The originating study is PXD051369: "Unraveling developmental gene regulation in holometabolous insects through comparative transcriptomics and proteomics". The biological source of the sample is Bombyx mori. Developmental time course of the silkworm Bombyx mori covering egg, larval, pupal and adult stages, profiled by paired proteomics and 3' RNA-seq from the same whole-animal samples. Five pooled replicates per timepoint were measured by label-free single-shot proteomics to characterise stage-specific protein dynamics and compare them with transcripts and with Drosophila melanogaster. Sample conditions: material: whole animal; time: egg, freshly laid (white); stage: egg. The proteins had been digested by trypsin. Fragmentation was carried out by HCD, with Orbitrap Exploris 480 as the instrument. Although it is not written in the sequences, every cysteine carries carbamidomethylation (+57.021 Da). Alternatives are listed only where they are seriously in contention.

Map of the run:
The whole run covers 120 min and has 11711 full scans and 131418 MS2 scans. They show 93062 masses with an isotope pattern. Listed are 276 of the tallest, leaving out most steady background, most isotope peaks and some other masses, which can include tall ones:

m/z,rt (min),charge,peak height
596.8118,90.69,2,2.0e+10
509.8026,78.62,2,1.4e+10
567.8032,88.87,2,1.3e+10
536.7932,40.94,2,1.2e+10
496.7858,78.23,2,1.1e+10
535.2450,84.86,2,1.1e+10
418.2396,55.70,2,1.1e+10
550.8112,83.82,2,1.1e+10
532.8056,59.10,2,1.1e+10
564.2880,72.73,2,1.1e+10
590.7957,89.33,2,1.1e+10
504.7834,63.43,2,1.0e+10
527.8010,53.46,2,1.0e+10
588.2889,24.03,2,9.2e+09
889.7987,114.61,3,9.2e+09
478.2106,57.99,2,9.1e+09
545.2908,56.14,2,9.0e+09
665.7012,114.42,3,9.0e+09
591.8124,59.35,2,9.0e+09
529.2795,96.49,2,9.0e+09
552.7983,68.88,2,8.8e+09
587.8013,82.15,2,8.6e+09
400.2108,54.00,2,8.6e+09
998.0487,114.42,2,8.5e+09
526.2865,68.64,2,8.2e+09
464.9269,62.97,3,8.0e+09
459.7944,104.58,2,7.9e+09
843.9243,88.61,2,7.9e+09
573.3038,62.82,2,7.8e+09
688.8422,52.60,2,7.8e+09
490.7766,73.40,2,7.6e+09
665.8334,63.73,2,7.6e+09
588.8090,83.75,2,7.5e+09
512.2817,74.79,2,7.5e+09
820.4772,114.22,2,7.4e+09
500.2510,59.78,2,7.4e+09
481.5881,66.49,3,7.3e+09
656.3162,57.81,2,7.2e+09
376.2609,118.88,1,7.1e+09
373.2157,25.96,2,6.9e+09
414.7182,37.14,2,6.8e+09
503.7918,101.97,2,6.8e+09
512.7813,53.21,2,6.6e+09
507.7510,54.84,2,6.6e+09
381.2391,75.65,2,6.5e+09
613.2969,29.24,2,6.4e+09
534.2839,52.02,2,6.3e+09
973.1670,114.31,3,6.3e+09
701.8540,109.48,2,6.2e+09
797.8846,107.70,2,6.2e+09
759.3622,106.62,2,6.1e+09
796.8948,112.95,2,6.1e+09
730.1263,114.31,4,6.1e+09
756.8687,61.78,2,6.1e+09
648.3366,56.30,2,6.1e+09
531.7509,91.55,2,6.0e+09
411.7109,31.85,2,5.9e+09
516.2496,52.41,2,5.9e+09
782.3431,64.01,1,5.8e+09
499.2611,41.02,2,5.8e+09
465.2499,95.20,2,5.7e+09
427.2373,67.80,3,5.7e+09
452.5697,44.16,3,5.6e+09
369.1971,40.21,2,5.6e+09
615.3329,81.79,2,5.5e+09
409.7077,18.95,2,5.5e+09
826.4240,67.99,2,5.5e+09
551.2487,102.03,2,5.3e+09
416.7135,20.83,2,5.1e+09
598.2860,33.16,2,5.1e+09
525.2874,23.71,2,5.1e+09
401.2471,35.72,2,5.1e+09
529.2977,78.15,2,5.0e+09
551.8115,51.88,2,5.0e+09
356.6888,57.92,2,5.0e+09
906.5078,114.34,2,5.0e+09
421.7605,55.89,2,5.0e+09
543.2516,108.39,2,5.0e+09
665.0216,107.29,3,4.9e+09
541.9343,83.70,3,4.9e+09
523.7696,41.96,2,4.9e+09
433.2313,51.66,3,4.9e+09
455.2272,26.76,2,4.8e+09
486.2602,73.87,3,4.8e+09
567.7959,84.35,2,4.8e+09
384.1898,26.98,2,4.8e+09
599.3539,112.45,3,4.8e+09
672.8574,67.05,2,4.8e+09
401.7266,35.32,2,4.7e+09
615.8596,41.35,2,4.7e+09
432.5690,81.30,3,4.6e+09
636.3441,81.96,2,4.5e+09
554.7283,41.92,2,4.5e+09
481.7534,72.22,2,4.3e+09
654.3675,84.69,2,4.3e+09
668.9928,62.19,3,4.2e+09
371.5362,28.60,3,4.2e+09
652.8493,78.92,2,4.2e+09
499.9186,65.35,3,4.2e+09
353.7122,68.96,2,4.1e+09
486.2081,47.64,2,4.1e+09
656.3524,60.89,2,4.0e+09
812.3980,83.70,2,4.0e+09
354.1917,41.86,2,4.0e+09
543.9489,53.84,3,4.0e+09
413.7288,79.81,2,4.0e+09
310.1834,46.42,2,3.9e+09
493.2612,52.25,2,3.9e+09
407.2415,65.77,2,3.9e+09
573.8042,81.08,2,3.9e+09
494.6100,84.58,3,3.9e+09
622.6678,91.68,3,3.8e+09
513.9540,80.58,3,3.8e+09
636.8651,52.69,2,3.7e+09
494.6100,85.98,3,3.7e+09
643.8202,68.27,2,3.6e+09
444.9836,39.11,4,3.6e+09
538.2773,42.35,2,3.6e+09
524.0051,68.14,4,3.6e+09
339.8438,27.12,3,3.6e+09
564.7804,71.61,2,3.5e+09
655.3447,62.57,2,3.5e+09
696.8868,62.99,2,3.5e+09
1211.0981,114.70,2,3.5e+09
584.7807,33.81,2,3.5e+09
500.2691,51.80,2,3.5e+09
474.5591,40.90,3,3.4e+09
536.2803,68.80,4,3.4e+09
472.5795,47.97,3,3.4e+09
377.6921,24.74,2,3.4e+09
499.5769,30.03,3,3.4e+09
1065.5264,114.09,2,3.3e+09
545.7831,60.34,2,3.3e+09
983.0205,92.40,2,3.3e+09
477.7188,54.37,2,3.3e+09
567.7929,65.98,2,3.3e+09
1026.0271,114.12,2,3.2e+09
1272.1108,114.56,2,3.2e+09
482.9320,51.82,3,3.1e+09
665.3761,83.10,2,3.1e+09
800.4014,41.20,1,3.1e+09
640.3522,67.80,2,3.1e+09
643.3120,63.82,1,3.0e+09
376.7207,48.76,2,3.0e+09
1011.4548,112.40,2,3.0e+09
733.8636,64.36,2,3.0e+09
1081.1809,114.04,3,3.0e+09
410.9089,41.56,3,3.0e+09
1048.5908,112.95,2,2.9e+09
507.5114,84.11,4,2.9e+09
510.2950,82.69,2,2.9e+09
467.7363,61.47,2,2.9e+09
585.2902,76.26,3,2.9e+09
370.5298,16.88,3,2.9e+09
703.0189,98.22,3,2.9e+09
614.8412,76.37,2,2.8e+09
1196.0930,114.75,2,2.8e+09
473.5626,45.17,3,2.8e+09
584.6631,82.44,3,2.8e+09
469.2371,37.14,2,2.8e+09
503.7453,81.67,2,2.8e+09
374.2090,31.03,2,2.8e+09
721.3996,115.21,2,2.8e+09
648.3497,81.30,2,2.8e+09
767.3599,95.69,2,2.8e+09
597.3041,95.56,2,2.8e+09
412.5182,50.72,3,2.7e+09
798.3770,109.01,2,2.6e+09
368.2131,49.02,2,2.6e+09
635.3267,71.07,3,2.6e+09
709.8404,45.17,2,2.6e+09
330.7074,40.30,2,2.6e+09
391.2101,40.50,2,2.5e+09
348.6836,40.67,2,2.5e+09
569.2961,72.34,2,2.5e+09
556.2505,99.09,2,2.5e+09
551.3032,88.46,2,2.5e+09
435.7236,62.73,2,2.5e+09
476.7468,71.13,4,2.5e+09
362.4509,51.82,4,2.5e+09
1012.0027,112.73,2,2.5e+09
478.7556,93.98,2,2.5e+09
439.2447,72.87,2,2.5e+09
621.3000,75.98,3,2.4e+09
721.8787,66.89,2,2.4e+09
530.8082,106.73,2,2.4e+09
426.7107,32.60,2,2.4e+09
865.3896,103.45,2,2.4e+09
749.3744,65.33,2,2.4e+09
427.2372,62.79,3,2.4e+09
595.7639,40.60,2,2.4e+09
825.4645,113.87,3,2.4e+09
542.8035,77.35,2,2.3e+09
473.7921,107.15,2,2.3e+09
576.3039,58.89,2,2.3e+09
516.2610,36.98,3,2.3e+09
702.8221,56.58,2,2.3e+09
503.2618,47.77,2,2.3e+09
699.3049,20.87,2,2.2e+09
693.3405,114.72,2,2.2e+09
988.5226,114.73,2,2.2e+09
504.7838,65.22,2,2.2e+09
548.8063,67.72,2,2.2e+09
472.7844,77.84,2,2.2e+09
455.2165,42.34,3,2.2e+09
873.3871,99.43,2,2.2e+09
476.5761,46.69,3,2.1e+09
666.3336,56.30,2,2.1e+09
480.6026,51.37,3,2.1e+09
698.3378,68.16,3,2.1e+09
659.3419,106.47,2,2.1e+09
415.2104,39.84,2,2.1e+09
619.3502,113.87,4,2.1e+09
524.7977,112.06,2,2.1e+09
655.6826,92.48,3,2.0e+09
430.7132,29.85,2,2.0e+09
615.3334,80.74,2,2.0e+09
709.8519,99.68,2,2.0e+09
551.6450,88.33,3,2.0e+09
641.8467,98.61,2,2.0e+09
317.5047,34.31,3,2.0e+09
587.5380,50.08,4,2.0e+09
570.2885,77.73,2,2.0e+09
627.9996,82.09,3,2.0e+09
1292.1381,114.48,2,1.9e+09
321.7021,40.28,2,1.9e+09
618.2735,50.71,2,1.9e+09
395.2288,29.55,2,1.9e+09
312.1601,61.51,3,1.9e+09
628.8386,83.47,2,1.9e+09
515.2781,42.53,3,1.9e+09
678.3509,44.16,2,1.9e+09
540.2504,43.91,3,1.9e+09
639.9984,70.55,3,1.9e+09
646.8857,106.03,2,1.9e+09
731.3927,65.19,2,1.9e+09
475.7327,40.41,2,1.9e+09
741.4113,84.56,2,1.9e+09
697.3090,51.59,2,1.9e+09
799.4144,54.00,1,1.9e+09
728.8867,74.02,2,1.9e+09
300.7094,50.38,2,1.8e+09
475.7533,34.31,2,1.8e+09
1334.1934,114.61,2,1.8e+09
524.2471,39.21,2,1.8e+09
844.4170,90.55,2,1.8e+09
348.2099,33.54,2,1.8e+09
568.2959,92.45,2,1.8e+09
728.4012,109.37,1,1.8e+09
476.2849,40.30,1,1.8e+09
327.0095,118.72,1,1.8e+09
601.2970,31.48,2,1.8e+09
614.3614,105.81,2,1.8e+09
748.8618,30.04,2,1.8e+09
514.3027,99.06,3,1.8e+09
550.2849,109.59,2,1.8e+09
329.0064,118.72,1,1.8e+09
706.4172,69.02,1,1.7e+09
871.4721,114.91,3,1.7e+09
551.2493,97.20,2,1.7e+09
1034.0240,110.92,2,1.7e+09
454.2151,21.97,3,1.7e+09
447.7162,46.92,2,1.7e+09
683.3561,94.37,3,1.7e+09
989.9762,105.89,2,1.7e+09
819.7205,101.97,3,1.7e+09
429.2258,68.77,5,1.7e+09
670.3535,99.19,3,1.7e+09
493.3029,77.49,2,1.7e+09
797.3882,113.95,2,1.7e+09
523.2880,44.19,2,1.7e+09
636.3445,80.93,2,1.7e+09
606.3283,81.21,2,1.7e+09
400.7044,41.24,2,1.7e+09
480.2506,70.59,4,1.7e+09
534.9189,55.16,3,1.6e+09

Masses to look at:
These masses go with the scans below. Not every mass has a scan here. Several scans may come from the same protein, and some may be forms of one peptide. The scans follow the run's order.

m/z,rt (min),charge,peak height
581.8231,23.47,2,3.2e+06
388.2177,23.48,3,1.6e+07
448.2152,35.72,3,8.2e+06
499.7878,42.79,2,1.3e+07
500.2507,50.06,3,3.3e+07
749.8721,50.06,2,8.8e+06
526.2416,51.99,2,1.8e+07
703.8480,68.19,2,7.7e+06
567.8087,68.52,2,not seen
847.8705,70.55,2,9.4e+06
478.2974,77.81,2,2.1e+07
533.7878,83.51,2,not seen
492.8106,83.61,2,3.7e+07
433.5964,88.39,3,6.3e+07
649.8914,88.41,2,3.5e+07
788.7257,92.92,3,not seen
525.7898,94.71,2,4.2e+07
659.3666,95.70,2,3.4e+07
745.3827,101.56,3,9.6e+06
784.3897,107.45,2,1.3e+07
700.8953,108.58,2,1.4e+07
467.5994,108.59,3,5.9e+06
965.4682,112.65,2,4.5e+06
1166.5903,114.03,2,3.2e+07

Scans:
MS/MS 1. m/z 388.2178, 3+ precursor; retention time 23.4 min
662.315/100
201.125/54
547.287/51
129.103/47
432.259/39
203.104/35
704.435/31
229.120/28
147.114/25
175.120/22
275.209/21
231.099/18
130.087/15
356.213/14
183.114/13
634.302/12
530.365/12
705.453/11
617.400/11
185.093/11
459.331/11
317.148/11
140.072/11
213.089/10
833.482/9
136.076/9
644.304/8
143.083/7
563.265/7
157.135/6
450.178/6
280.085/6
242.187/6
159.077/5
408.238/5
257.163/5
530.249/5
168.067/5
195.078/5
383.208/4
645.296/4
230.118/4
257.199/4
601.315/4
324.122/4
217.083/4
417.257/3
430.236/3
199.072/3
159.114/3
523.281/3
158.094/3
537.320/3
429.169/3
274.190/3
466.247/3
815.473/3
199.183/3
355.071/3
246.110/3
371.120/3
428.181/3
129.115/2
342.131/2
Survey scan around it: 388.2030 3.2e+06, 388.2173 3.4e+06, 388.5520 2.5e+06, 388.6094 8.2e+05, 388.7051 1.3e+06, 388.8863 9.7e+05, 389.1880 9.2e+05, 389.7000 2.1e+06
Assigned peaks: 201.125: a(2), 129.103: y(1)-H2O, 704.435: y(7), 229.120: b(2), 147.114: y(1), 275.209: y(2), 130.087: y(1)-NH3, 530.365: y(5), 617.400: y(6), 459.331: y(4), 317.148: internal SSAA, 833.482: y(8), 408.238: y(8)-H2O++, 257.199: y(2)-H2O, 523.281: y(10)-H2O++, 815.473: y(8)-H2O, 246.110: internal SSA
Leading candidate: VETESSAAIKK
Reliability: 99%
Source protein: Probable arginine--tRNA ligase, cytoplasmic (101737924, A0A8R1WK71)

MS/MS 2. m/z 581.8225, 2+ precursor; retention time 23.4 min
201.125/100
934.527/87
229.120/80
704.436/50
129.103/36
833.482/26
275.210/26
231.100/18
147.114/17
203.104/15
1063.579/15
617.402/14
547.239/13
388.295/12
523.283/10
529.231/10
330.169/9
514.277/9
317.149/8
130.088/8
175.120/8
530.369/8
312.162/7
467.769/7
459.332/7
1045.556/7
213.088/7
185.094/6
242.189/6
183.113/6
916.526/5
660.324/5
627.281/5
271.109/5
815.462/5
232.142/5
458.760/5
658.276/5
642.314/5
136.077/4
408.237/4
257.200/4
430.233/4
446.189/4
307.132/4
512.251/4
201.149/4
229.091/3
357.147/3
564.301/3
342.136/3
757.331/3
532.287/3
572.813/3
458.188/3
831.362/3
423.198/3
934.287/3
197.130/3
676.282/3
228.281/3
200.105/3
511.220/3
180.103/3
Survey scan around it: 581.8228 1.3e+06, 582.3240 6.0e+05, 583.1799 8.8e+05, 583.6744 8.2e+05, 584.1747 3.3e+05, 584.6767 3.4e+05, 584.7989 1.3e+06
Same neutral mass as scan 1, at another charge and at about the same time. Recurring here: scan 1's b(2), y(1), y(2), y(4), y(5), y(6), y(7) and y(8).
Assigned peaks: 201.125: a(2), 934.527: y(9), 229.120: b(2), 704.436: y(7), 129.103: y(1)-H2O, 833.482: y(8), 275.210: y(2), 231.100: internal ET, 147.114: y(1), 203.104: internal ET-CO, 1063.579: y(10), 617.402: y(6), 388.295: y(3), 523.283: y(10)-H2O++, 330.169: b(3), 317.149: internal SSAA, 130.088: y(1)-NH3, 530.369: y(5), 312.162: b(3)-H2O, 467.769: y(9)++, 459.332: y(4), 1045.556: y(10)-H2O, 213.088: internal ET-H2O, 242.189: internal IK, 815.462: y(8)-H2O, 458.760: y(9)-H2O++, 408.237: y(8)-H2O++, 257.200: y(2)-H2O, 532.287: y(10)++, 572.813: parent-H2O++
Leading candidate: VETESSAAIKK
Reliability: 99%
Source protein: Probable arginine--tRNA ligase, cytoplasmic (101737924, A0A8R1WK71)

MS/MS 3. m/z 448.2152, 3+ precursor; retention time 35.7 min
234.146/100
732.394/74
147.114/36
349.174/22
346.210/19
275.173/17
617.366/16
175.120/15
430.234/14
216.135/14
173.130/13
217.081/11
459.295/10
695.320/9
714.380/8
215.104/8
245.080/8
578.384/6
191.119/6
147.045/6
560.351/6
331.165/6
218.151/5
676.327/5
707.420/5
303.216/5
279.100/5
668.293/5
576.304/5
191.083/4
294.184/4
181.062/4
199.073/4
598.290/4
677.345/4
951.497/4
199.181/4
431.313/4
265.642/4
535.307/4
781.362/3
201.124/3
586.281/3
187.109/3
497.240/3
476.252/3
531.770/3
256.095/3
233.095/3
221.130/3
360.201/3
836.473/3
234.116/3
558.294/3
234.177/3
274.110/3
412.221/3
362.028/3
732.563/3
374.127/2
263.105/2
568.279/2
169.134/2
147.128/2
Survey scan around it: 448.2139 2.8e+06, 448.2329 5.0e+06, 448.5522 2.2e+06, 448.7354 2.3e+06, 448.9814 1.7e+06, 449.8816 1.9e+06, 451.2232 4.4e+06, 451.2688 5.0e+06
Assigned peaks: 175.120: y(1), 578.384: y(4), 707.420: y(5), 303.216: y(2), 598.290: y(9)++, 951.497: y(7), 431.313: y(3), 476.252: y(7)++, 531.770: y(8)-H2O++, 836.473: y(6), 263.105: b(2)
Leading candidate: FDEDEEFKKR
Reliability: 90%
Source protein: Probable arginine--tRNA ligase, cytoplasmic (101737924, A0A8R1WK71)

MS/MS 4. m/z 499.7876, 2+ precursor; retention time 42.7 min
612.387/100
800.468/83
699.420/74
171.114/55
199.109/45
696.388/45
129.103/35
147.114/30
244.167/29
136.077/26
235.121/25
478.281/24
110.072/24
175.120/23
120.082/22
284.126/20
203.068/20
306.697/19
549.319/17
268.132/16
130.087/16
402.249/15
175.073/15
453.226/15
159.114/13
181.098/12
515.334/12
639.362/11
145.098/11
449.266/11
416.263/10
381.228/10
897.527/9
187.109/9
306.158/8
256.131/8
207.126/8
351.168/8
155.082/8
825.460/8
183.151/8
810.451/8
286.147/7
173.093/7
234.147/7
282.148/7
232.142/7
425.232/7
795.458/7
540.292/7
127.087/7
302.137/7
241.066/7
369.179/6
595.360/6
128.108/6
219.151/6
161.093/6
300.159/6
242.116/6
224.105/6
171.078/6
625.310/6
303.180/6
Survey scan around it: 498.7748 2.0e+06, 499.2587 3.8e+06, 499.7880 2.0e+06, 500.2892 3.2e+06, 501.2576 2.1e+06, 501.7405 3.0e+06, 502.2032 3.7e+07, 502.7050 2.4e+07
Assigned peaks: 612.387: y(5), 800.468: y(7), 699.420: y(6), 171.114: a(2), 199.109: b(2), 175.120: y(1), 306.697: y(5)++, 402.249: y(3), 181.098: b(2)-H2O, 515.334: y(4), 449.266: y(8)++, 897.527: y(8), 282.148: b(3)-H2O, 369.179: b(4)-H2O, 595.360: y(5)-NH3, 300.159: b(3), 303.180: y(2)
Leading candidate: TPTSPIVQR
Reliability: 99%
Source protein: Probable arginine--tRNA ligase, cytoplasmic (101737924, A0A8R1WK71)
Probably co-isolated: DSVFAPHPK/2 at m/z 499.26, with 147.114: y(1), 203.068: b(2), 244.167: y(2), 302.137: b(3), 381.228: y(3), 478.281: y(4), 549.319: y(5), 696.388: y(6), 795.458: y(7)

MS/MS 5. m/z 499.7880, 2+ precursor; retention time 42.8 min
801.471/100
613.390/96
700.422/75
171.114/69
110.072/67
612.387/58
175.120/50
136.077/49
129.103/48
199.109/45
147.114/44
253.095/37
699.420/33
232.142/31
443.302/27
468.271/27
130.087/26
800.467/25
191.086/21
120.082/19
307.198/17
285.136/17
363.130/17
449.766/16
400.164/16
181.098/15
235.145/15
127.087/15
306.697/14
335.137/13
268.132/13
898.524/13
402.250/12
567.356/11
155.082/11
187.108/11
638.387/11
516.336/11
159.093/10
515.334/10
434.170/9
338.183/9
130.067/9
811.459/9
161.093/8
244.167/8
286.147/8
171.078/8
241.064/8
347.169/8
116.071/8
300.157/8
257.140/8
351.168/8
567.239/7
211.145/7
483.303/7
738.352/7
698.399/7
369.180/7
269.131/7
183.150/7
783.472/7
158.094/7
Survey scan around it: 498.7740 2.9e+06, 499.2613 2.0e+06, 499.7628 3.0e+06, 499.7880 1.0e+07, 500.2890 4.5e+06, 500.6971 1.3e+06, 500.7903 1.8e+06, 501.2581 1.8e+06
Same precursor as scan 4 and at about the same time. Recurring here: that scan's b(3), y(1), y(3), y(4), y(5), y(5)++, y(6) and y(7).
Assigned peaks: 171.114: a(2), 612.387: y(5), 175.120: y(1), 199.109: b(2), 699.420: y(6), 800.467: y(7), 181.098: b(2)-H2O, 306.697: y(5)++, 402.250: y(3), 515.334: y(4), 300.157: b(3), 369.180: b(4)-H2O, 158.094: y(1)-NH3
Leading candidate: TPTSPIVQR
Reliability: 99%
Source protein: Probable arginine--tRNA ligase, cytoplasmic (101737924, A0A8R1WK71)

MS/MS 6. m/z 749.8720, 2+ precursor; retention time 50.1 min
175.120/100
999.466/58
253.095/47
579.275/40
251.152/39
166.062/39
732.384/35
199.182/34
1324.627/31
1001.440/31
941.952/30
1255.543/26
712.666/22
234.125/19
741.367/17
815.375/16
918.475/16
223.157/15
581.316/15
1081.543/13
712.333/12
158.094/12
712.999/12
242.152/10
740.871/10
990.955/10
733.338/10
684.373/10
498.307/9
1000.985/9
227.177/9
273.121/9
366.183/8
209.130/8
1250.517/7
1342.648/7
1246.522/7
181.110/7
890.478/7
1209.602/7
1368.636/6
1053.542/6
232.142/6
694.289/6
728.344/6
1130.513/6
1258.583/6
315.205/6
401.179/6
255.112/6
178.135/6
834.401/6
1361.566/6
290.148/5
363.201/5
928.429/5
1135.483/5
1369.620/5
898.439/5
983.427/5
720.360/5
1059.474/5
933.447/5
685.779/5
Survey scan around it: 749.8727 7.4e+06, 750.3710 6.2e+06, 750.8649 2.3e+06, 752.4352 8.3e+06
Assigned peaks: 175.120: y(1), 579.275: y(9)++, 199.182: a(2), 1324.627: b(11), 1001.440: y(8), 1255.543: y(10)-NH3, 741.367: parent-NH3++, 815.375: y(6), 918.475: b(8), 1081.543: b(9), 158.094: y(1)-NH3, 740.871: parent-H2O++, 684.373: b(6), 498.307: b(4), 227.177: b(2), 273.121: y(2)-NH3, 890.478: a(8), 1209.602: b(10), 1368.636: y(11)-NH3, 1053.542: a(9), 728.344: y(5), 401.179: y(3)-NH3, 290.148: y(2), 983.427: y(8)-H2O
Leading candidate: IIDRGESFYQDR
Reliability: 99%
Source protein: Probable arginine--tRNA ligase, cytoplasmic (101737924, A0A8R1WK71)

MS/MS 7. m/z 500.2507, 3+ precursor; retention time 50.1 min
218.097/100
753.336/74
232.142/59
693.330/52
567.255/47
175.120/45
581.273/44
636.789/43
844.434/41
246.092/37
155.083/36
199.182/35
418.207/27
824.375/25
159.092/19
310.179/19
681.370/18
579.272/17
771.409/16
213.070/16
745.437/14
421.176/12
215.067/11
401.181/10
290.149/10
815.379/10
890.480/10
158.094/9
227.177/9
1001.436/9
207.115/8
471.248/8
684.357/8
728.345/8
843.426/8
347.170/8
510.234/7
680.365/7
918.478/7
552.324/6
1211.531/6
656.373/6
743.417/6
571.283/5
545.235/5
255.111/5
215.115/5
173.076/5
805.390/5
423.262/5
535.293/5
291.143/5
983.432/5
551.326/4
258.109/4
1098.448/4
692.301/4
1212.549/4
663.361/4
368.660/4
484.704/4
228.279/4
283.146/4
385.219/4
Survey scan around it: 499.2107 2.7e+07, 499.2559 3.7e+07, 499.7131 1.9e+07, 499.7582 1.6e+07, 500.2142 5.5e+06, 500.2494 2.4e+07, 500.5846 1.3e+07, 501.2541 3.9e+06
Same neutral mass as scan 6, at another charge and at about the same time. Shared peaks include scan 6's b(6), b(8), y(1), y(2), y(5), y(6), y(8) and y(9)++.
Assigned peaks: 693.330: y(11)++, 175.120: y(1), 581.273: y(4), 636.789: y(10)++, 199.182: a(2), 418.207: y(3), 579.272: y(9)++, 771.409: b(7), 421.176: internal GESF, 401.181: y(3)-NH3, 290.149: y(2), 815.379: y(6), 890.480: a(8), 158.094: y(1)-NH3, 227.177: b(2), 1001.436: y(8), 684.357: b(6), 728.345: y(5), 918.478: b(8), 656.373: a(6), 291.143: y(4)++, 983.432: y(8)-H2O
Leading candidate: IIDRGESFYQDR
Reliability: 99%
Source protein: Probable arginine--tRNA ligase, cytoplasmic (101737924, A0A8R1WK71)
Probably co-isolated: GPYEQIYK/2 at m/z 499.26, with 155.083: b(2), 310.179: y(2), 423.262: y(3), 551.326: y(4), 680.365: y(5), 843.426: y(6)

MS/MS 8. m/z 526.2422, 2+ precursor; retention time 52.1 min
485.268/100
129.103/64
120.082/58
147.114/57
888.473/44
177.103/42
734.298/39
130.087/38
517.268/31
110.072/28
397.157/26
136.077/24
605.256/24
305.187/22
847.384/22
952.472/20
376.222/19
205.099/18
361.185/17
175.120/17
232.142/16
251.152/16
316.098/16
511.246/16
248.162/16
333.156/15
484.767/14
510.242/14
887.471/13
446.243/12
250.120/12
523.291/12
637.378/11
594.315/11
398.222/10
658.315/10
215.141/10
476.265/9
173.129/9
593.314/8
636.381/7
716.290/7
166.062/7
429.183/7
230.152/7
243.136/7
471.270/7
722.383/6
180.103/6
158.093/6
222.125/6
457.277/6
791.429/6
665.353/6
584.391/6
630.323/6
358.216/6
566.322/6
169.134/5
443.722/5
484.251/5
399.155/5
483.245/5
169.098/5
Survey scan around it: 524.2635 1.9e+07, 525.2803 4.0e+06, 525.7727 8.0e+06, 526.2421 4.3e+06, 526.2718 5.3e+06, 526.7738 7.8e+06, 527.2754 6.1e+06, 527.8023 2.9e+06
Assigned peaks: 120.082: imm(F), 177.103: a(2), 734.298: y(6), 605.256: y(5), 847.384: y(7), 205.099: b(2), 361.185: y(3), 175.120: y(1), 232.142: y(2), 716.290: y(6)-H2O, 158.093: y(1)-NH3
Leading candidate: GFLEEDEGR
Reliability: 99%
Source protein: Probable arginine--tRNA ligase, cytoplasmic (101737924, A0A8R1WK71)

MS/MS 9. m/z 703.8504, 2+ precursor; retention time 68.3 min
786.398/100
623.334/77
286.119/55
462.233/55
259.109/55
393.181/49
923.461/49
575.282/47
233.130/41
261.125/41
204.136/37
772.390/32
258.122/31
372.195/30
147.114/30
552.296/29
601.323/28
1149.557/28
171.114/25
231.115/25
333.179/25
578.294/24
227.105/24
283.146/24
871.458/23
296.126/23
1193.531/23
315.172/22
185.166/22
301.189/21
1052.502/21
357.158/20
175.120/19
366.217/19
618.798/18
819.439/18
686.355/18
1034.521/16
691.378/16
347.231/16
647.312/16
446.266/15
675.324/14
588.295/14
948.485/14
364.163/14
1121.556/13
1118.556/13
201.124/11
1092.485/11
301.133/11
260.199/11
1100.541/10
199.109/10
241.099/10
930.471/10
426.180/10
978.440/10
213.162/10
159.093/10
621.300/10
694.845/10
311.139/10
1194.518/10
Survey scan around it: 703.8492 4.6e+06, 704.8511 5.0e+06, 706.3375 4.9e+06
Assigned peaks: 772.390: y(7), 147.114: y(1), 601.323: y(5), 871.458: y(8), 1034.521: y(9), 1121.556: y(10), 694.845: parent-H2O++
Leading candidate: GDLSYVGNPELDK
Reliability: 90%
Source protein: Probable arginine--tRNA ligase, cytoplasmic (101737924, A0A8R1WK71)

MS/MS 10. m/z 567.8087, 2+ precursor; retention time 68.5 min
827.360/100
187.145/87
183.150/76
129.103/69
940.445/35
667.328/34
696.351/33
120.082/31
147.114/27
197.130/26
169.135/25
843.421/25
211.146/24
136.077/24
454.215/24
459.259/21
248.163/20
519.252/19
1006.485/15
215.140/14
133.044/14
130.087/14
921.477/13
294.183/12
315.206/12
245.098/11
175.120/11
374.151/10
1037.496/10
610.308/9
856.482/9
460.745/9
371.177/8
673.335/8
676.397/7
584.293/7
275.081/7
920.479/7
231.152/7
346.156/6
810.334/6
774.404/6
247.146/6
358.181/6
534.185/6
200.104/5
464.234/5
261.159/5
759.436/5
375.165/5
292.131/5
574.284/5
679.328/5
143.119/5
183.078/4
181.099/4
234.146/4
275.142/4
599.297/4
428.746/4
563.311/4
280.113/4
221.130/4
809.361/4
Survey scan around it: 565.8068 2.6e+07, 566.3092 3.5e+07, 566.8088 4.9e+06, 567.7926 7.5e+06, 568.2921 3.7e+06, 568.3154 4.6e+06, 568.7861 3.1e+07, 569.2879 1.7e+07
Assigned peaks: 187.145: a(2), 129.103: y(1)-H2O, 147.114: y(1), 197.130: b(2)-H2O, 248.163: y(2), 215.140: b(2), 130.087: y(1)-NH3, 294.183: b(3)-H2O, 856.482: y(8)-CH4SO, 460.745: y(8)++, 676.397: y(6), 920.479: y(8), 358.181: internal LPM[Oxidation], 464.234: y(4), 428.746: y(8)-CH4SO++, 563.311: y(5)
Leading candidate: TLPM[Oxidation]LVTDTK
Reliability: 99%
Source protein: Probable arginine--tRNA ligase, cytoplasmic (101737924, A0A8R1WK71)
Probably co-isolated: VPICGGVCFK/2 at m/z 568.79, with 454.215: y(3), 584.293: b(6), 610.308: y(5), 667.328: y(6), 827.360: y(7), 940.445: y(8), 1037.496: y(9)

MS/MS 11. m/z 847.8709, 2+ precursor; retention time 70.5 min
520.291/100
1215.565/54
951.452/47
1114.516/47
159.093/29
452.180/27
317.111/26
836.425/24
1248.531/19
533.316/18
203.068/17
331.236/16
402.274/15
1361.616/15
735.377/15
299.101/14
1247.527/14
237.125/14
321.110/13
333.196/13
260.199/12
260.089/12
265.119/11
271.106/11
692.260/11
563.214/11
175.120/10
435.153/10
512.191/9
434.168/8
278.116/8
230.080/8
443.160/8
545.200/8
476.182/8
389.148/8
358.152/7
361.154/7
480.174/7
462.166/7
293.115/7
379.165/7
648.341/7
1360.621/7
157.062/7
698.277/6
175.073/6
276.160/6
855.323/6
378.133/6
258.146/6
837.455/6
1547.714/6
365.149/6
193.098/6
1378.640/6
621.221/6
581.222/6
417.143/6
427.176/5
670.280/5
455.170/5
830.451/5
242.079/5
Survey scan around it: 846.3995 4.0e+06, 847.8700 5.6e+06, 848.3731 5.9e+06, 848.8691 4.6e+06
Assigned peaks: 1215.565: y(11), 951.452: y(9), 1114.516: y(10), 452.180: a(5), 317.111: b(4), 836.425: y(8), 533.316: y(5), 203.068: b(2), 331.236: y(3), 402.274: y(4), 735.377: y(7), 299.101: b(4)-H2O, 237.125: internal YT-CO, 260.199: y(2), 260.089: b(3), 265.119: internal YT, 563.214: b(6)-H2O, 278.116: internal GGY, 230.080: internal DGG, 480.174: b(5), 462.166: b(5)-H2O, 379.165: internal GGYT, 648.341: y(6), 1360.621: y(12)-H2O, 175.073: a(2), 1378.640: y(12), 581.222: b(6), 242.079: b(3)-H2O
Leading candidate: SDGGYTYDTSDMAAIK
Reliability: 99%
Source protein: Probable arginine--tRNA ligase, cytoplasmic (101737924, A0A8R1WK71)

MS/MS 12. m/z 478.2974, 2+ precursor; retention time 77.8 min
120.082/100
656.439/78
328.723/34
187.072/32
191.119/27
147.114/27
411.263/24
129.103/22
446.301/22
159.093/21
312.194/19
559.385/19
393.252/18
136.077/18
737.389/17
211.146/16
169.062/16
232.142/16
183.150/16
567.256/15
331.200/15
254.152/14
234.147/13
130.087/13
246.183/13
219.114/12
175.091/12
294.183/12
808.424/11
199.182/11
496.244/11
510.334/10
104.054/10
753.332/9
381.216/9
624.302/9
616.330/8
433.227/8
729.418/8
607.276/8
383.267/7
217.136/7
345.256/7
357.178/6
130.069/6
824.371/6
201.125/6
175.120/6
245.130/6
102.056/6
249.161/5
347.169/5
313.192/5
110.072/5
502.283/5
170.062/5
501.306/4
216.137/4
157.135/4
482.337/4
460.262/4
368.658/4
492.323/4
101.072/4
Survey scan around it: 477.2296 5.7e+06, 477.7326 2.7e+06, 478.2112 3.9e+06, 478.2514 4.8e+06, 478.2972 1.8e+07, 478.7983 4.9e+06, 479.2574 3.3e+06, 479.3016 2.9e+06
Assigned peaks: 656.439: y(6), 328.723: y(6)++, 187.072: b(2), 147.114: y(1), 411.263: internal PLTV, 129.103: y(1)-H2O, 446.301: y(4), 312.194: internal PLT, 559.385: y(5), 169.062: b(2)-H2O, 130.087: y(1)-NH3, 246.183: y(2), 294.183: internal PLT-H2O, 510.334: internal PLTVV, 345.256: y(3), 102.056: a(1)
Leading candidate: EGIPLTVVK
Reliability: 99%
Source protein: Probable arginine--tRNA ligase, cytoplasmic (101737924, A0A8R1WK71)

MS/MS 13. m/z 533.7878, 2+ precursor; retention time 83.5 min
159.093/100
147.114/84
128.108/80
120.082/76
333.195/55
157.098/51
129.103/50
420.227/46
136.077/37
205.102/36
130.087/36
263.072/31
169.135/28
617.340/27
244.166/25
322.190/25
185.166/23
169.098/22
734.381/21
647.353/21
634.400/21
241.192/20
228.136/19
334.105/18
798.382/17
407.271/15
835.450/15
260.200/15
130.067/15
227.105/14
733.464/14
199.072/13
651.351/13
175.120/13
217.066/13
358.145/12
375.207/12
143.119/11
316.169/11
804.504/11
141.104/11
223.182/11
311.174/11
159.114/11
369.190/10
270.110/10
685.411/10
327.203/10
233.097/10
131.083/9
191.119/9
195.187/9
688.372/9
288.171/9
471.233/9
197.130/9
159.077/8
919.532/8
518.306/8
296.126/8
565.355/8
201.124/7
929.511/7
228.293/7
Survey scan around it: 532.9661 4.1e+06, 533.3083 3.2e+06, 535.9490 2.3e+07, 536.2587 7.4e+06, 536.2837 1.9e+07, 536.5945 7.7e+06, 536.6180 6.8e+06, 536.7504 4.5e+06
Assigned peaks: 147.114: y(1), 120.082: imm(F), 129.103: y(1)-H2O, 130.087: y(1)-NH3, 263.072: b(2), 634.400: y(5), 334.105: b(3), 407.271: y(3), 260.200: y(2), 733.464: y(6), 199.072: b(2)-CH4SO, 375.207: internal VQF, 804.504: y(7), 270.110: b(3)-CH4SO, 327.203: internal VVQ, 919.532: y(8), 518.306: y(4)-NH3
Leading candidate: M[Oxidation]DAVVQFLK
Reliability: 99%
Source protein: Probable arginine--tRNA ligase, cytoplasmic (101737924, A0A8R1WK71)

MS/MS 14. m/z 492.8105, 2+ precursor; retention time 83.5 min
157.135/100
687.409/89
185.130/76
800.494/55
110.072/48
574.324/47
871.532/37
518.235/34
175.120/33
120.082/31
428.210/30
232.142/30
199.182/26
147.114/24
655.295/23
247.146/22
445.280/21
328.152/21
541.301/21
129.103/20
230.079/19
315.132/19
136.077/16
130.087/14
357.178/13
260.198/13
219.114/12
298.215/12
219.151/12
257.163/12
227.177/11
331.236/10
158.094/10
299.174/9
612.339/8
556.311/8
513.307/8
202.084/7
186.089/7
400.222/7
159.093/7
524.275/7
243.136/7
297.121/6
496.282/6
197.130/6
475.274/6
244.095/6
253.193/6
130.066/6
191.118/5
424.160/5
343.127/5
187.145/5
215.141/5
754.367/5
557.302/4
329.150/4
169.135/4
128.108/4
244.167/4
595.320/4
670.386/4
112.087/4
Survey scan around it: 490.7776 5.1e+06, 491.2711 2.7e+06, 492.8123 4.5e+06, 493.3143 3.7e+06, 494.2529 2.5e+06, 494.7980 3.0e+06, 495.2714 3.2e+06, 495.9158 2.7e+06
Assigned peaks: 157.135: a(2), 687.409: y(6), 185.130: b(2), 800.494: y(7), 574.324: y(5), 871.532: y(8), 199.182: internal IL-CO, 147.114: y(1), 445.280: y(4), 129.103: y(1)-H2O, 315.132: internal ENA, 130.087: y(1)-NH3, 357.178: internal LEN, 260.198: y(2), 298.215: b(3), 227.177: internal IL, 331.236: y(3), 158.094: internal NA-CO, 299.174: internal NAI, 556.311: y(5)-H2O, 186.089: internal NA, 243.136: internal LE, 297.121: internal ENA-H2O, 244.095: internal EN, 215.141: internal LE-CO, 557.302: y(5)-NH3, 670.386: y(6)-NH3
Leading candidate: LAILENAIK
Reliability: 99%
Source protein: Probable arginine--tRNA ligase, cytoplasmic (101737924, A0A8R1WK71)

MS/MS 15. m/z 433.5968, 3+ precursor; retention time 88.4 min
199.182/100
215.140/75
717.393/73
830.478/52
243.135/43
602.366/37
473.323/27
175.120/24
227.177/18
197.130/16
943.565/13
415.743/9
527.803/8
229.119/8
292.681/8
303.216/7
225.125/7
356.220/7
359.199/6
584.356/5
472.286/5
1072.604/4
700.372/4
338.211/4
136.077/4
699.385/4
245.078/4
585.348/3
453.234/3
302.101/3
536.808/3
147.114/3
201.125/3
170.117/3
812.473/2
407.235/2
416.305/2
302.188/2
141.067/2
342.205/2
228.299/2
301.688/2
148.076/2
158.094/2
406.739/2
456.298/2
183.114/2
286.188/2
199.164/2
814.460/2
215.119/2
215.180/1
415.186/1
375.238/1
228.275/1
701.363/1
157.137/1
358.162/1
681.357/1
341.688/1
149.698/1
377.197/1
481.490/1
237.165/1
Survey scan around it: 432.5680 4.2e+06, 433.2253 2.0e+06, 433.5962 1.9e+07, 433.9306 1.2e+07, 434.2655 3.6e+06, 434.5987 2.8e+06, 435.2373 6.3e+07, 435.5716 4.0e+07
Assigned peaks: 199.182: a(2), 215.140: internal IE-CO, 717.393: y(6), 830.478: y(7), 243.135: internal IE, 602.366: y(5), 473.323: y(4), 175.120: y(1), 227.177: b(2), 943.565: y(8), 415.743: y(7)++, 527.803: y(9)-H2O++, 229.119: internal LD, 292.681: y(5)-H2O++, 303.216: y(2), 225.125: internal IE-H2O, 356.220: b(3), 359.199: y(6)++, 584.356: y(5)-H2O, 472.286: y(8)++, 1072.604: y(9), 700.372: y(6)-NH3, 338.211: b(3)-H2O, 699.385: y(6)-H2O, 245.078: internal DE, 302.101: internal DEG, 536.808: y(9)++, 201.125: internal LD-CO, 812.473: y(7)-H2O, 416.305: y(3), 342.205: internal LLD, 301.688: y(5)++, 158.094: y(1)-NH3, 406.739: y(7)-H2O++, 456.298: y(4)-NH3, 286.188: y(2)-NH3, 415.186: internal LDEG, 358.162: internal LDE, 237.165: y(4)++
Leading candidate: LIELLDEGLKR
Reliability: 99%
Source protein: Probable arginine--tRNA ligase, cytoplasmic (101737924, A0A8R1WK71)

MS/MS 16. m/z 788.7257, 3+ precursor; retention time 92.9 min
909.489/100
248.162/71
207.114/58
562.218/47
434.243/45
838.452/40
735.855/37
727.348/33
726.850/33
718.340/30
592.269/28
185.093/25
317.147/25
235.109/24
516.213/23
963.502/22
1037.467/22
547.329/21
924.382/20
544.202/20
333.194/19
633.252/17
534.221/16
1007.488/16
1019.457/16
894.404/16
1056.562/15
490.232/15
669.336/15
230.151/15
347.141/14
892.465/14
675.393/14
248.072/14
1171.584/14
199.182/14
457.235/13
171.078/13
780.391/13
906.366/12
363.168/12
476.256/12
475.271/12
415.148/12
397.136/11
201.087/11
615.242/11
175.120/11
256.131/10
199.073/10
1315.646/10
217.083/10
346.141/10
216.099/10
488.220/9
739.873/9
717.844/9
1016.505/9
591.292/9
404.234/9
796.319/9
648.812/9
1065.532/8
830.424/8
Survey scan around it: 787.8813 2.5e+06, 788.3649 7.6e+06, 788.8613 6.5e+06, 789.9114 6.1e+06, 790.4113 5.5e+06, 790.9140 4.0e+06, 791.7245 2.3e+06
Assigned peaks: 207.114: a(2), 235.109: b(2), 963.502: y(8), 333.194: y(2), 1007.488: b(18)-H2O++, 892.465: y(15)++, 475.271: y(4), 1315.646: y(11), 404.234: y(3), 1065.532: y(18)++
Leading candidate: AYSCVVQLQSHQPDYIAAWK
Reliability: 90%
Source protein: Probable arginine--tRNA ligase, cytoplasmic (101737924, A0A8R1WK71)

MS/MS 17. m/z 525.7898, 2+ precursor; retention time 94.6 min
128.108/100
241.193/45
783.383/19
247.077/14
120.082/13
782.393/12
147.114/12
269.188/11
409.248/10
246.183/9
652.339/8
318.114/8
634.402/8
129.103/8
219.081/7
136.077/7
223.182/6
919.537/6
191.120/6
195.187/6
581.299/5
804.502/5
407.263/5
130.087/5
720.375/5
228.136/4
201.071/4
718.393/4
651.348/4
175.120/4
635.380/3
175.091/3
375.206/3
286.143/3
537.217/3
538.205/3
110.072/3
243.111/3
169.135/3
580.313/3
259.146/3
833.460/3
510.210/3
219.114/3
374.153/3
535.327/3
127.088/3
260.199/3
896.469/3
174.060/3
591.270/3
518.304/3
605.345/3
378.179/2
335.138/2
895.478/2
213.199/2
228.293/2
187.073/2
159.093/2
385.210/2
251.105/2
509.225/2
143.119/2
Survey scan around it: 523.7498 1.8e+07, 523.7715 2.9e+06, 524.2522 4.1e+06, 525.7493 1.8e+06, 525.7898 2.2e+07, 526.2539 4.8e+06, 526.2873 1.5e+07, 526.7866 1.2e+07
Compared with scan 13, this peptide measures about 16.00 Da lighter. Recurring here: scan 13's y(1), y(2), y(5), y(7) and y(8). Shifted by that mass: that scan's b(2) to 247.077, b(3) to 318.114.
Assigned peaks: 247.077: b(2), 120.082: imm(F), 147.114: y(1), 318.114: b(3), 634.402: y(5), 129.103: y(1)-H2O, 219.081: a(2), 919.537: y(8), 804.502: y(7), 130.087: y(1)-NH3, 535.327: y(4), 260.199: y(2), 518.304: y(4)-NH3
Leading candidate: MDAVVQFLK
Reliability: 99%
Source protein: Probable arginine--tRNA ligase, cytoplasmic (101737924, A0A8R1WK71)

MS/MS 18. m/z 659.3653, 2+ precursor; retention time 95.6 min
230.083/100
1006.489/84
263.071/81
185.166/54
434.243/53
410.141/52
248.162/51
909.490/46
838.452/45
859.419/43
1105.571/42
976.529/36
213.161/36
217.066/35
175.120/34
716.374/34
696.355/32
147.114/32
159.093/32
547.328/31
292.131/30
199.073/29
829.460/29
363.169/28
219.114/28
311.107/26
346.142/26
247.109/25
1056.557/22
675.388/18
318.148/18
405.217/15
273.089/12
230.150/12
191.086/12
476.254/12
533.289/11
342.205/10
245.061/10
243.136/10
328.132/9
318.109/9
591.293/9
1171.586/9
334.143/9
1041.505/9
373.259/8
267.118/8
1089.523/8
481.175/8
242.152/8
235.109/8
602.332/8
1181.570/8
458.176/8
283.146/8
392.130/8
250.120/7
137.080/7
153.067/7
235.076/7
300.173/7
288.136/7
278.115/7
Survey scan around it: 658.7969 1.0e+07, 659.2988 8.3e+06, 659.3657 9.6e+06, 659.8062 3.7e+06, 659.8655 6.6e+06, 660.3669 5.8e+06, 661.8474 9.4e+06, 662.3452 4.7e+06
Assigned peaks: 185.166: a(2), 1105.571: y(9), 976.529: y(8), 213.161: b(2), 175.120: y(1), 716.374: y(6), 829.460: y(7), 342.205: b(3), 373.259: y(3), 602.332: y(5)
Leading candidate: VLEFLNNDVVR
Reliability: 99%
Source protein: Probable arginine--tRNA ligase, cytoplasmic (101737924, A0A8R1WK71)

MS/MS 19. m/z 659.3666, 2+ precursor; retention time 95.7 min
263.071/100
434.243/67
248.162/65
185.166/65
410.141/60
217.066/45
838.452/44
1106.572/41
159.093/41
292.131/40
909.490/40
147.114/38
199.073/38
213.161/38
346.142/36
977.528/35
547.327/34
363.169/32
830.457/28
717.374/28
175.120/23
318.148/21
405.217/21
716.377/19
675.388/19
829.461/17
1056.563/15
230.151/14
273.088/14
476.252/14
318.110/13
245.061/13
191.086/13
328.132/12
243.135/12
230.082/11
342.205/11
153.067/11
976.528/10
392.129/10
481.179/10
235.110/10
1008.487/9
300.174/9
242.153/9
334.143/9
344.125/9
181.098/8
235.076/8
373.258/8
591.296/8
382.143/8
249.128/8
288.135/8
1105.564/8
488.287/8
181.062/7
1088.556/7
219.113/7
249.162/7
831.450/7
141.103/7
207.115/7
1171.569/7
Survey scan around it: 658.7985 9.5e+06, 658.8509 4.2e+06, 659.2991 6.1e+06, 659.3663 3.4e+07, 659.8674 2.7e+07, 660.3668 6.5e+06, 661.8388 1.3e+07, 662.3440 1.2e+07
The same precursor as scan 18 and at about the same time. Shared peaks include that scan's b(2), b(3), y(1), y(3), y(6), y(7), y(8) and y(9).
Assigned peaks: 185.166: a(2), 213.161: b(2), 830.457: b(7), 175.120: y(1), 716.377: y(6), 829.461: y(7), 342.205: b(3), 976.528: y(8), 373.258: y(3), 1105.564: y(9), 488.287: y(4), 1088.556: y(9)-NH3
Leading candidate: VLEFLNNDVVR
Reliability: 99%
Source protein: Probable arginine--tRNA ligase, cytoplasmic (101737924, A0A8R1WK71)

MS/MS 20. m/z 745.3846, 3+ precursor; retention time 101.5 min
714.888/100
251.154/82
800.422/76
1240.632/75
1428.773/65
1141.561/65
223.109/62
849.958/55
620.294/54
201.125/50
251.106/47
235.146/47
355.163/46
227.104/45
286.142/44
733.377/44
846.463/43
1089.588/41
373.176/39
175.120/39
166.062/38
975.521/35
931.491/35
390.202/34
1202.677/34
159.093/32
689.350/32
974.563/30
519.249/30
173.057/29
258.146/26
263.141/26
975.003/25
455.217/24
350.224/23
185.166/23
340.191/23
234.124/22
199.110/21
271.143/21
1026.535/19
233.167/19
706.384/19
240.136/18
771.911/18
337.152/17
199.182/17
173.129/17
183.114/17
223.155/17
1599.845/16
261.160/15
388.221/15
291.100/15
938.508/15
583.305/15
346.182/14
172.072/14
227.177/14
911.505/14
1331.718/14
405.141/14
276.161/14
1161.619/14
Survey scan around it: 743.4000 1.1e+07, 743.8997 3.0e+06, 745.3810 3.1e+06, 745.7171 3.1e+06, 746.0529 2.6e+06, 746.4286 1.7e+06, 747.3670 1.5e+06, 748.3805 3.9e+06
Against scan 9, this peptide measures about 827.45 Da heavier. Shifted by that mass: that scan's y(1) to 974.563 (y(8) here), y(5) to 1428.773 (y(12) here), y(7) to 1599.845 (y(14) here).
Assigned peaks: 714.888: y(12)++, 800.422: y(14)++, 1428.773: y(12), 223.109: internal SY-CO, 849.958: y(15)++, 620.294: y(5), 201.125: internal LS, 251.106: internal SY, 235.146: internal YV-CO, 355.163: b(4)-H2O, 227.104: internal PE, 286.142: b(3), 733.377: y(6), 846.463: y(7), 1089.588: y(9), 373.176: b(4), 931.491: y(16)++, 390.202: y(3), 1202.677: y(10), 974.563: y(8), 519.249: y(4), 173.057: b(2), 258.146: a(3), 263.141: internal YV, 975.003: y(17)++, 455.217: internal PELD, 340.191: internal PEL, 199.110: internal PE-CO, 271.143: internal VGN, 706.384: y(12)-NH3++, 771.911: y(13)++, 199.182: internal LL-CO, 173.129: internal LS-CO, 183.114: internal LS-H2O, 1599.845: y(14), 172.072: internal GN, 227.177: internal LL, 1331.718: y(11), 276.161: y(2)
Leading candidate: GDLSYVGNPELDKLLTENEK
Reliability: 99%
Source protein: Probable arginine--tRNA ligase, cytoplasmic (101737924, A0A8R1WK71)

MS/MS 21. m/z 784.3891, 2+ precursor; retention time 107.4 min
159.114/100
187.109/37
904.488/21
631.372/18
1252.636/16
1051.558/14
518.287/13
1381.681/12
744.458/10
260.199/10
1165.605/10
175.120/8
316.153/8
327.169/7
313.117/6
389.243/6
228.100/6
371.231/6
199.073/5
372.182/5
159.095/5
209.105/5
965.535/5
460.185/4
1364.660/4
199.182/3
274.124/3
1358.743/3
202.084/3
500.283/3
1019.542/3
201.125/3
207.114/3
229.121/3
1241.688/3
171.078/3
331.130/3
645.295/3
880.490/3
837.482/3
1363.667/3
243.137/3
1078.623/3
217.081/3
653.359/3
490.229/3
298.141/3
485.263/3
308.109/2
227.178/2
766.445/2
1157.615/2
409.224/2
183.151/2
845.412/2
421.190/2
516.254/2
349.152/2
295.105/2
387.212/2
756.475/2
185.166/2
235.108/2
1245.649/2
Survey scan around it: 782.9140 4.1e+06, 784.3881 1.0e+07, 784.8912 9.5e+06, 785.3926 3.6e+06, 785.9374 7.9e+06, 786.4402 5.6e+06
Assigned peaks: 159.114: a(2), 187.109: b(2), 904.488: y(7), 631.372: y(5), 1252.636: y(10), 1051.558: y(8), 518.287: y(4), 1381.681: y(11), 744.458: y(6), 260.199: y(2), 1165.605: y(9), 316.153: b(3), 313.117: internal ESN-H2O, 389.243: y(3), 371.231: y(3)-H2O, 372.182: internal LEE, 1364.660: y(11)-NH3, 199.182: internal IL-CO, 274.124: internal CI, 202.084: internal SN, 201.125: internal VE-CO, 229.121: internal VE, 331.130: internal ESN, 1363.667: y(11)-H2O, 243.137: internal LE, 298.141: b(3)-H2O, 485.263: internal ILEE, 308.109: internal FC, 227.178: internal IL, 516.254: internal CILE, 349.152: internal SNF, 387.212: internal CIL
Leading candidate: SVESNFCILEELK
Reliability: 99%
Source protein: Probable arginine--tRNA ligase, cytoplasmic (101737924, A0A8R1WK71)

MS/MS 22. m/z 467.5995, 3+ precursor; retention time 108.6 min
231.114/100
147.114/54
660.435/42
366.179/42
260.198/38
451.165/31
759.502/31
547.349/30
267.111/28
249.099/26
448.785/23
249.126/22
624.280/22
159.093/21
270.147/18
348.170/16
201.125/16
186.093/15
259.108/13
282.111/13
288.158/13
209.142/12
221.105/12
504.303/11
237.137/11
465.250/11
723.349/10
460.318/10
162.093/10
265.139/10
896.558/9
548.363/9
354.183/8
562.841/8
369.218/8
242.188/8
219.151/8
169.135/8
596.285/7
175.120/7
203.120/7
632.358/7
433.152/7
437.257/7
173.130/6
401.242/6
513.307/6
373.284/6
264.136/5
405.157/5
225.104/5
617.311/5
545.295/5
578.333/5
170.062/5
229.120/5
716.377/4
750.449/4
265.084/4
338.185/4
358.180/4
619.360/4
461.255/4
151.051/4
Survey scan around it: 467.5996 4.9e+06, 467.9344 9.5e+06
Assigned peaks: 147.114: y(1), 660.435: y(6), 366.179: internal VEH, 260.198: y(2), 759.502: y(7), 547.349: y(5), 448.785: y(8)++, 249.126: a(2), 624.280: b(5)-H2O, 270.147: internal LSS-H2O, 348.170: internal VEH-H2O, 259.108: b(2)-H2O, 288.158: internal LSS, 504.303: y(9)-H2O++, 465.250: internal VEHV, 723.349: b(6)-H2O, 460.318: y(4), 896.558: y(8), 562.841: y(10)++, 242.188: y(2)-H2O, 401.242: internal LSSI, 513.307: y(9)++, 373.284: y(3), 358.180: b(3)-H2O
Leading candidate: EFVEHVLSSILK
Reliability: 99%
Source protein: Probable arginine--tRNA ligase, cytoplasmic (101737924, A0A8R1WK71)

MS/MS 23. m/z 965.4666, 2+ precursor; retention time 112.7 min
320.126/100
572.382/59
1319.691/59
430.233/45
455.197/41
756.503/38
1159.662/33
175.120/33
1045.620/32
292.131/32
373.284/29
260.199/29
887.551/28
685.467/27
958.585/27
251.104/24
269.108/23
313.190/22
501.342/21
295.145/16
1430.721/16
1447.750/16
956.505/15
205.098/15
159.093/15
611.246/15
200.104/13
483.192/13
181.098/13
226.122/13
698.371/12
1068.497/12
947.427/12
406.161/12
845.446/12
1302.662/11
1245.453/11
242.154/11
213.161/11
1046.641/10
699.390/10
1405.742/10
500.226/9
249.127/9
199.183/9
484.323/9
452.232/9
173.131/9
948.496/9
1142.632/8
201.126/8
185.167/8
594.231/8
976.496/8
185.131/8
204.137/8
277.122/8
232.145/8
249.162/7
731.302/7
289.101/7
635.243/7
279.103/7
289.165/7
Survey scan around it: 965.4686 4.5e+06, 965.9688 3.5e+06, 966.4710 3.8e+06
Assigned peaks: 320.126: b(3), 572.382: y(5), 1319.691: y(12), 455.197: a(4), 756.503: y(7), 1159.662: y(11), 1045.620: y(10), 292.131: a(3), 373.284: y(3), 260.199: y(2), 887.551: y(8), 685.467: y(6), 958.585: y(9), 313.190: internal IAQ, 501.342: y(4), 1430.721: y(13)-NH3, 1447.750: y(13), 205.098: b(2), 611.246: b(5), 200.104: internal AQ, 483.192: b(4), 1302.662: y(12)-NH3, 242.154: internal QL, 1142.632: y(11)-NH3, 185.131: internal AI, 289.101: internal QC
Leading candidate: FGDYQCNSAMAIAQLLK
Reliability: 99%
Source protein: Probable arginine--tRNA ligase, cytoplasmic (101737924, A0A8R1WK71)

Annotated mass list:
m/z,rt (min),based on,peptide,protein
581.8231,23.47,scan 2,VETESSAAIKK,"Probable arginine--tRNA ligase, cytoplasmic (A0A8R1WK71)"
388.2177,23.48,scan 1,VETESSAAIKK,"Probable arginine--tRNA ligase, cytoplasmic (A0A8R1WK71)"
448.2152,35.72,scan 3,FDEDEEFKKR,"Probable arginine--tRNA ligase, cytoplasmic (A0A8R1WK71)"
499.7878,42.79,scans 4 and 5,TPTSPIVQR,"Probable arginine--tRNA ligase, cytoplasmic (A0A8R1WK71)"
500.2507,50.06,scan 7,IIDRGESFYQDR,"Probable arginine--tRNA ligase, cytoplasmic (A0A8R1WK71)"
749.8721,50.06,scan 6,IIDRGESFYQDR,"Probable arginine--tRNA ligase, cytoplasmic (A0A8R1WK71)"
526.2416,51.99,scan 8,GFLEEDEGR,"Probable arginine--tRNA ligase, cytoplasmic (A0A8R1WK71)"
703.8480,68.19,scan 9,GDLSYVGNPELDK,"Probable arginine--tRNA ligase, cytoplasmic (A0A8R1WK71)"
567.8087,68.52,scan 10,TLPM[Oxidation]LVTDTK,"Probable arginine--tRNA ligase, cytoplasmic (A0A8R1WK71)"
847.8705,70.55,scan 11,SDGGYTYDTSDMAAIK,"Probable arginine--tRNA ligase, cytoplasmic (A0A8R1WK71)"
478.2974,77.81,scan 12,EGIPLTVVK,"Probable arginine--tRNA ligase, cytoplasmic (A0A8R1WK71)"
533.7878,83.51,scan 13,M[Oxidation]DAVVQFLK,"Probable arginine--tRNA ligase, cytoplasmic (A0A8R1WK71)"
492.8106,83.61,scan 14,LAILENAIK,"Probable arginine--tRNA ligase, cytoplasmic (A0A8R1WK71)"
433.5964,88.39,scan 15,LIELLDEGLKR,"Probable arginine--tRNA ligase, cytoplasmic (A0A8R1WK71)"
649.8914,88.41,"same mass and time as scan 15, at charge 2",LIELLDEGLKR,"Probable arginine--tRNA ligase, cytoplasmic (A0A8R1WK71)"
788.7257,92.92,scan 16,AYSCVVQLQSHQPDYIAAWK,"Probable arginine--tRNA ligase, cytoplasmic (A0A8R1WK71)"
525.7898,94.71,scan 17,MDAVVQFLK,"Probable arginine--tRNA ligase, cytoplasmic (A0A8R1WK71)"
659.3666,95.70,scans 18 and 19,VLEFLNNDVVR,"Probable arginine--tRNA ligase, cytoplasmic (A0A8R1WK71)"
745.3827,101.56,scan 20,GDLSYVGNPELDKLLTENEK,"Probable arginine--tRNA ligase, cytoplasmic (A0A8R1WK71)"
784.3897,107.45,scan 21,SVESNFCILEELK,"Probable arginine--tRNA ligase, cytoplasmic (A0A8R1WK71)"
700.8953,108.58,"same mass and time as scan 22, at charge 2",EFVEHVLSSILK,"Probable arginine--tRNA ligase, cytoplasmic (A0A8R1WK71)"
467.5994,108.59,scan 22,EFVEHVLSSILK,"Probable arginine--tRNA ligase, cytoplasmic (A0A8R1WK71)"
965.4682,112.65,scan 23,FGDYQCNSAMAIAQLLK,"Probable arginine--tRNA ligase, cytoplasmic (A0A8R1WK71)"
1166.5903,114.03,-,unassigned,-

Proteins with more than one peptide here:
- Scans 1, 2, 3, 4, 5, 6, 7, 8, 9, 10, 11, 12, 13, 14, 15, 16, 17, 18, 19, 20, 21, 22 and 23: 18 peptides of Probable arginine--tRNA ligase, cytoplasmic (101737924, A0A8R1WK71). These scans cover residues 33-52, 57-76, 82-104, 134-150, 169-177, 193-204, 247-257, 303-332, 353-373, 376-384, 394-418 and 486-496 of its 683 residues.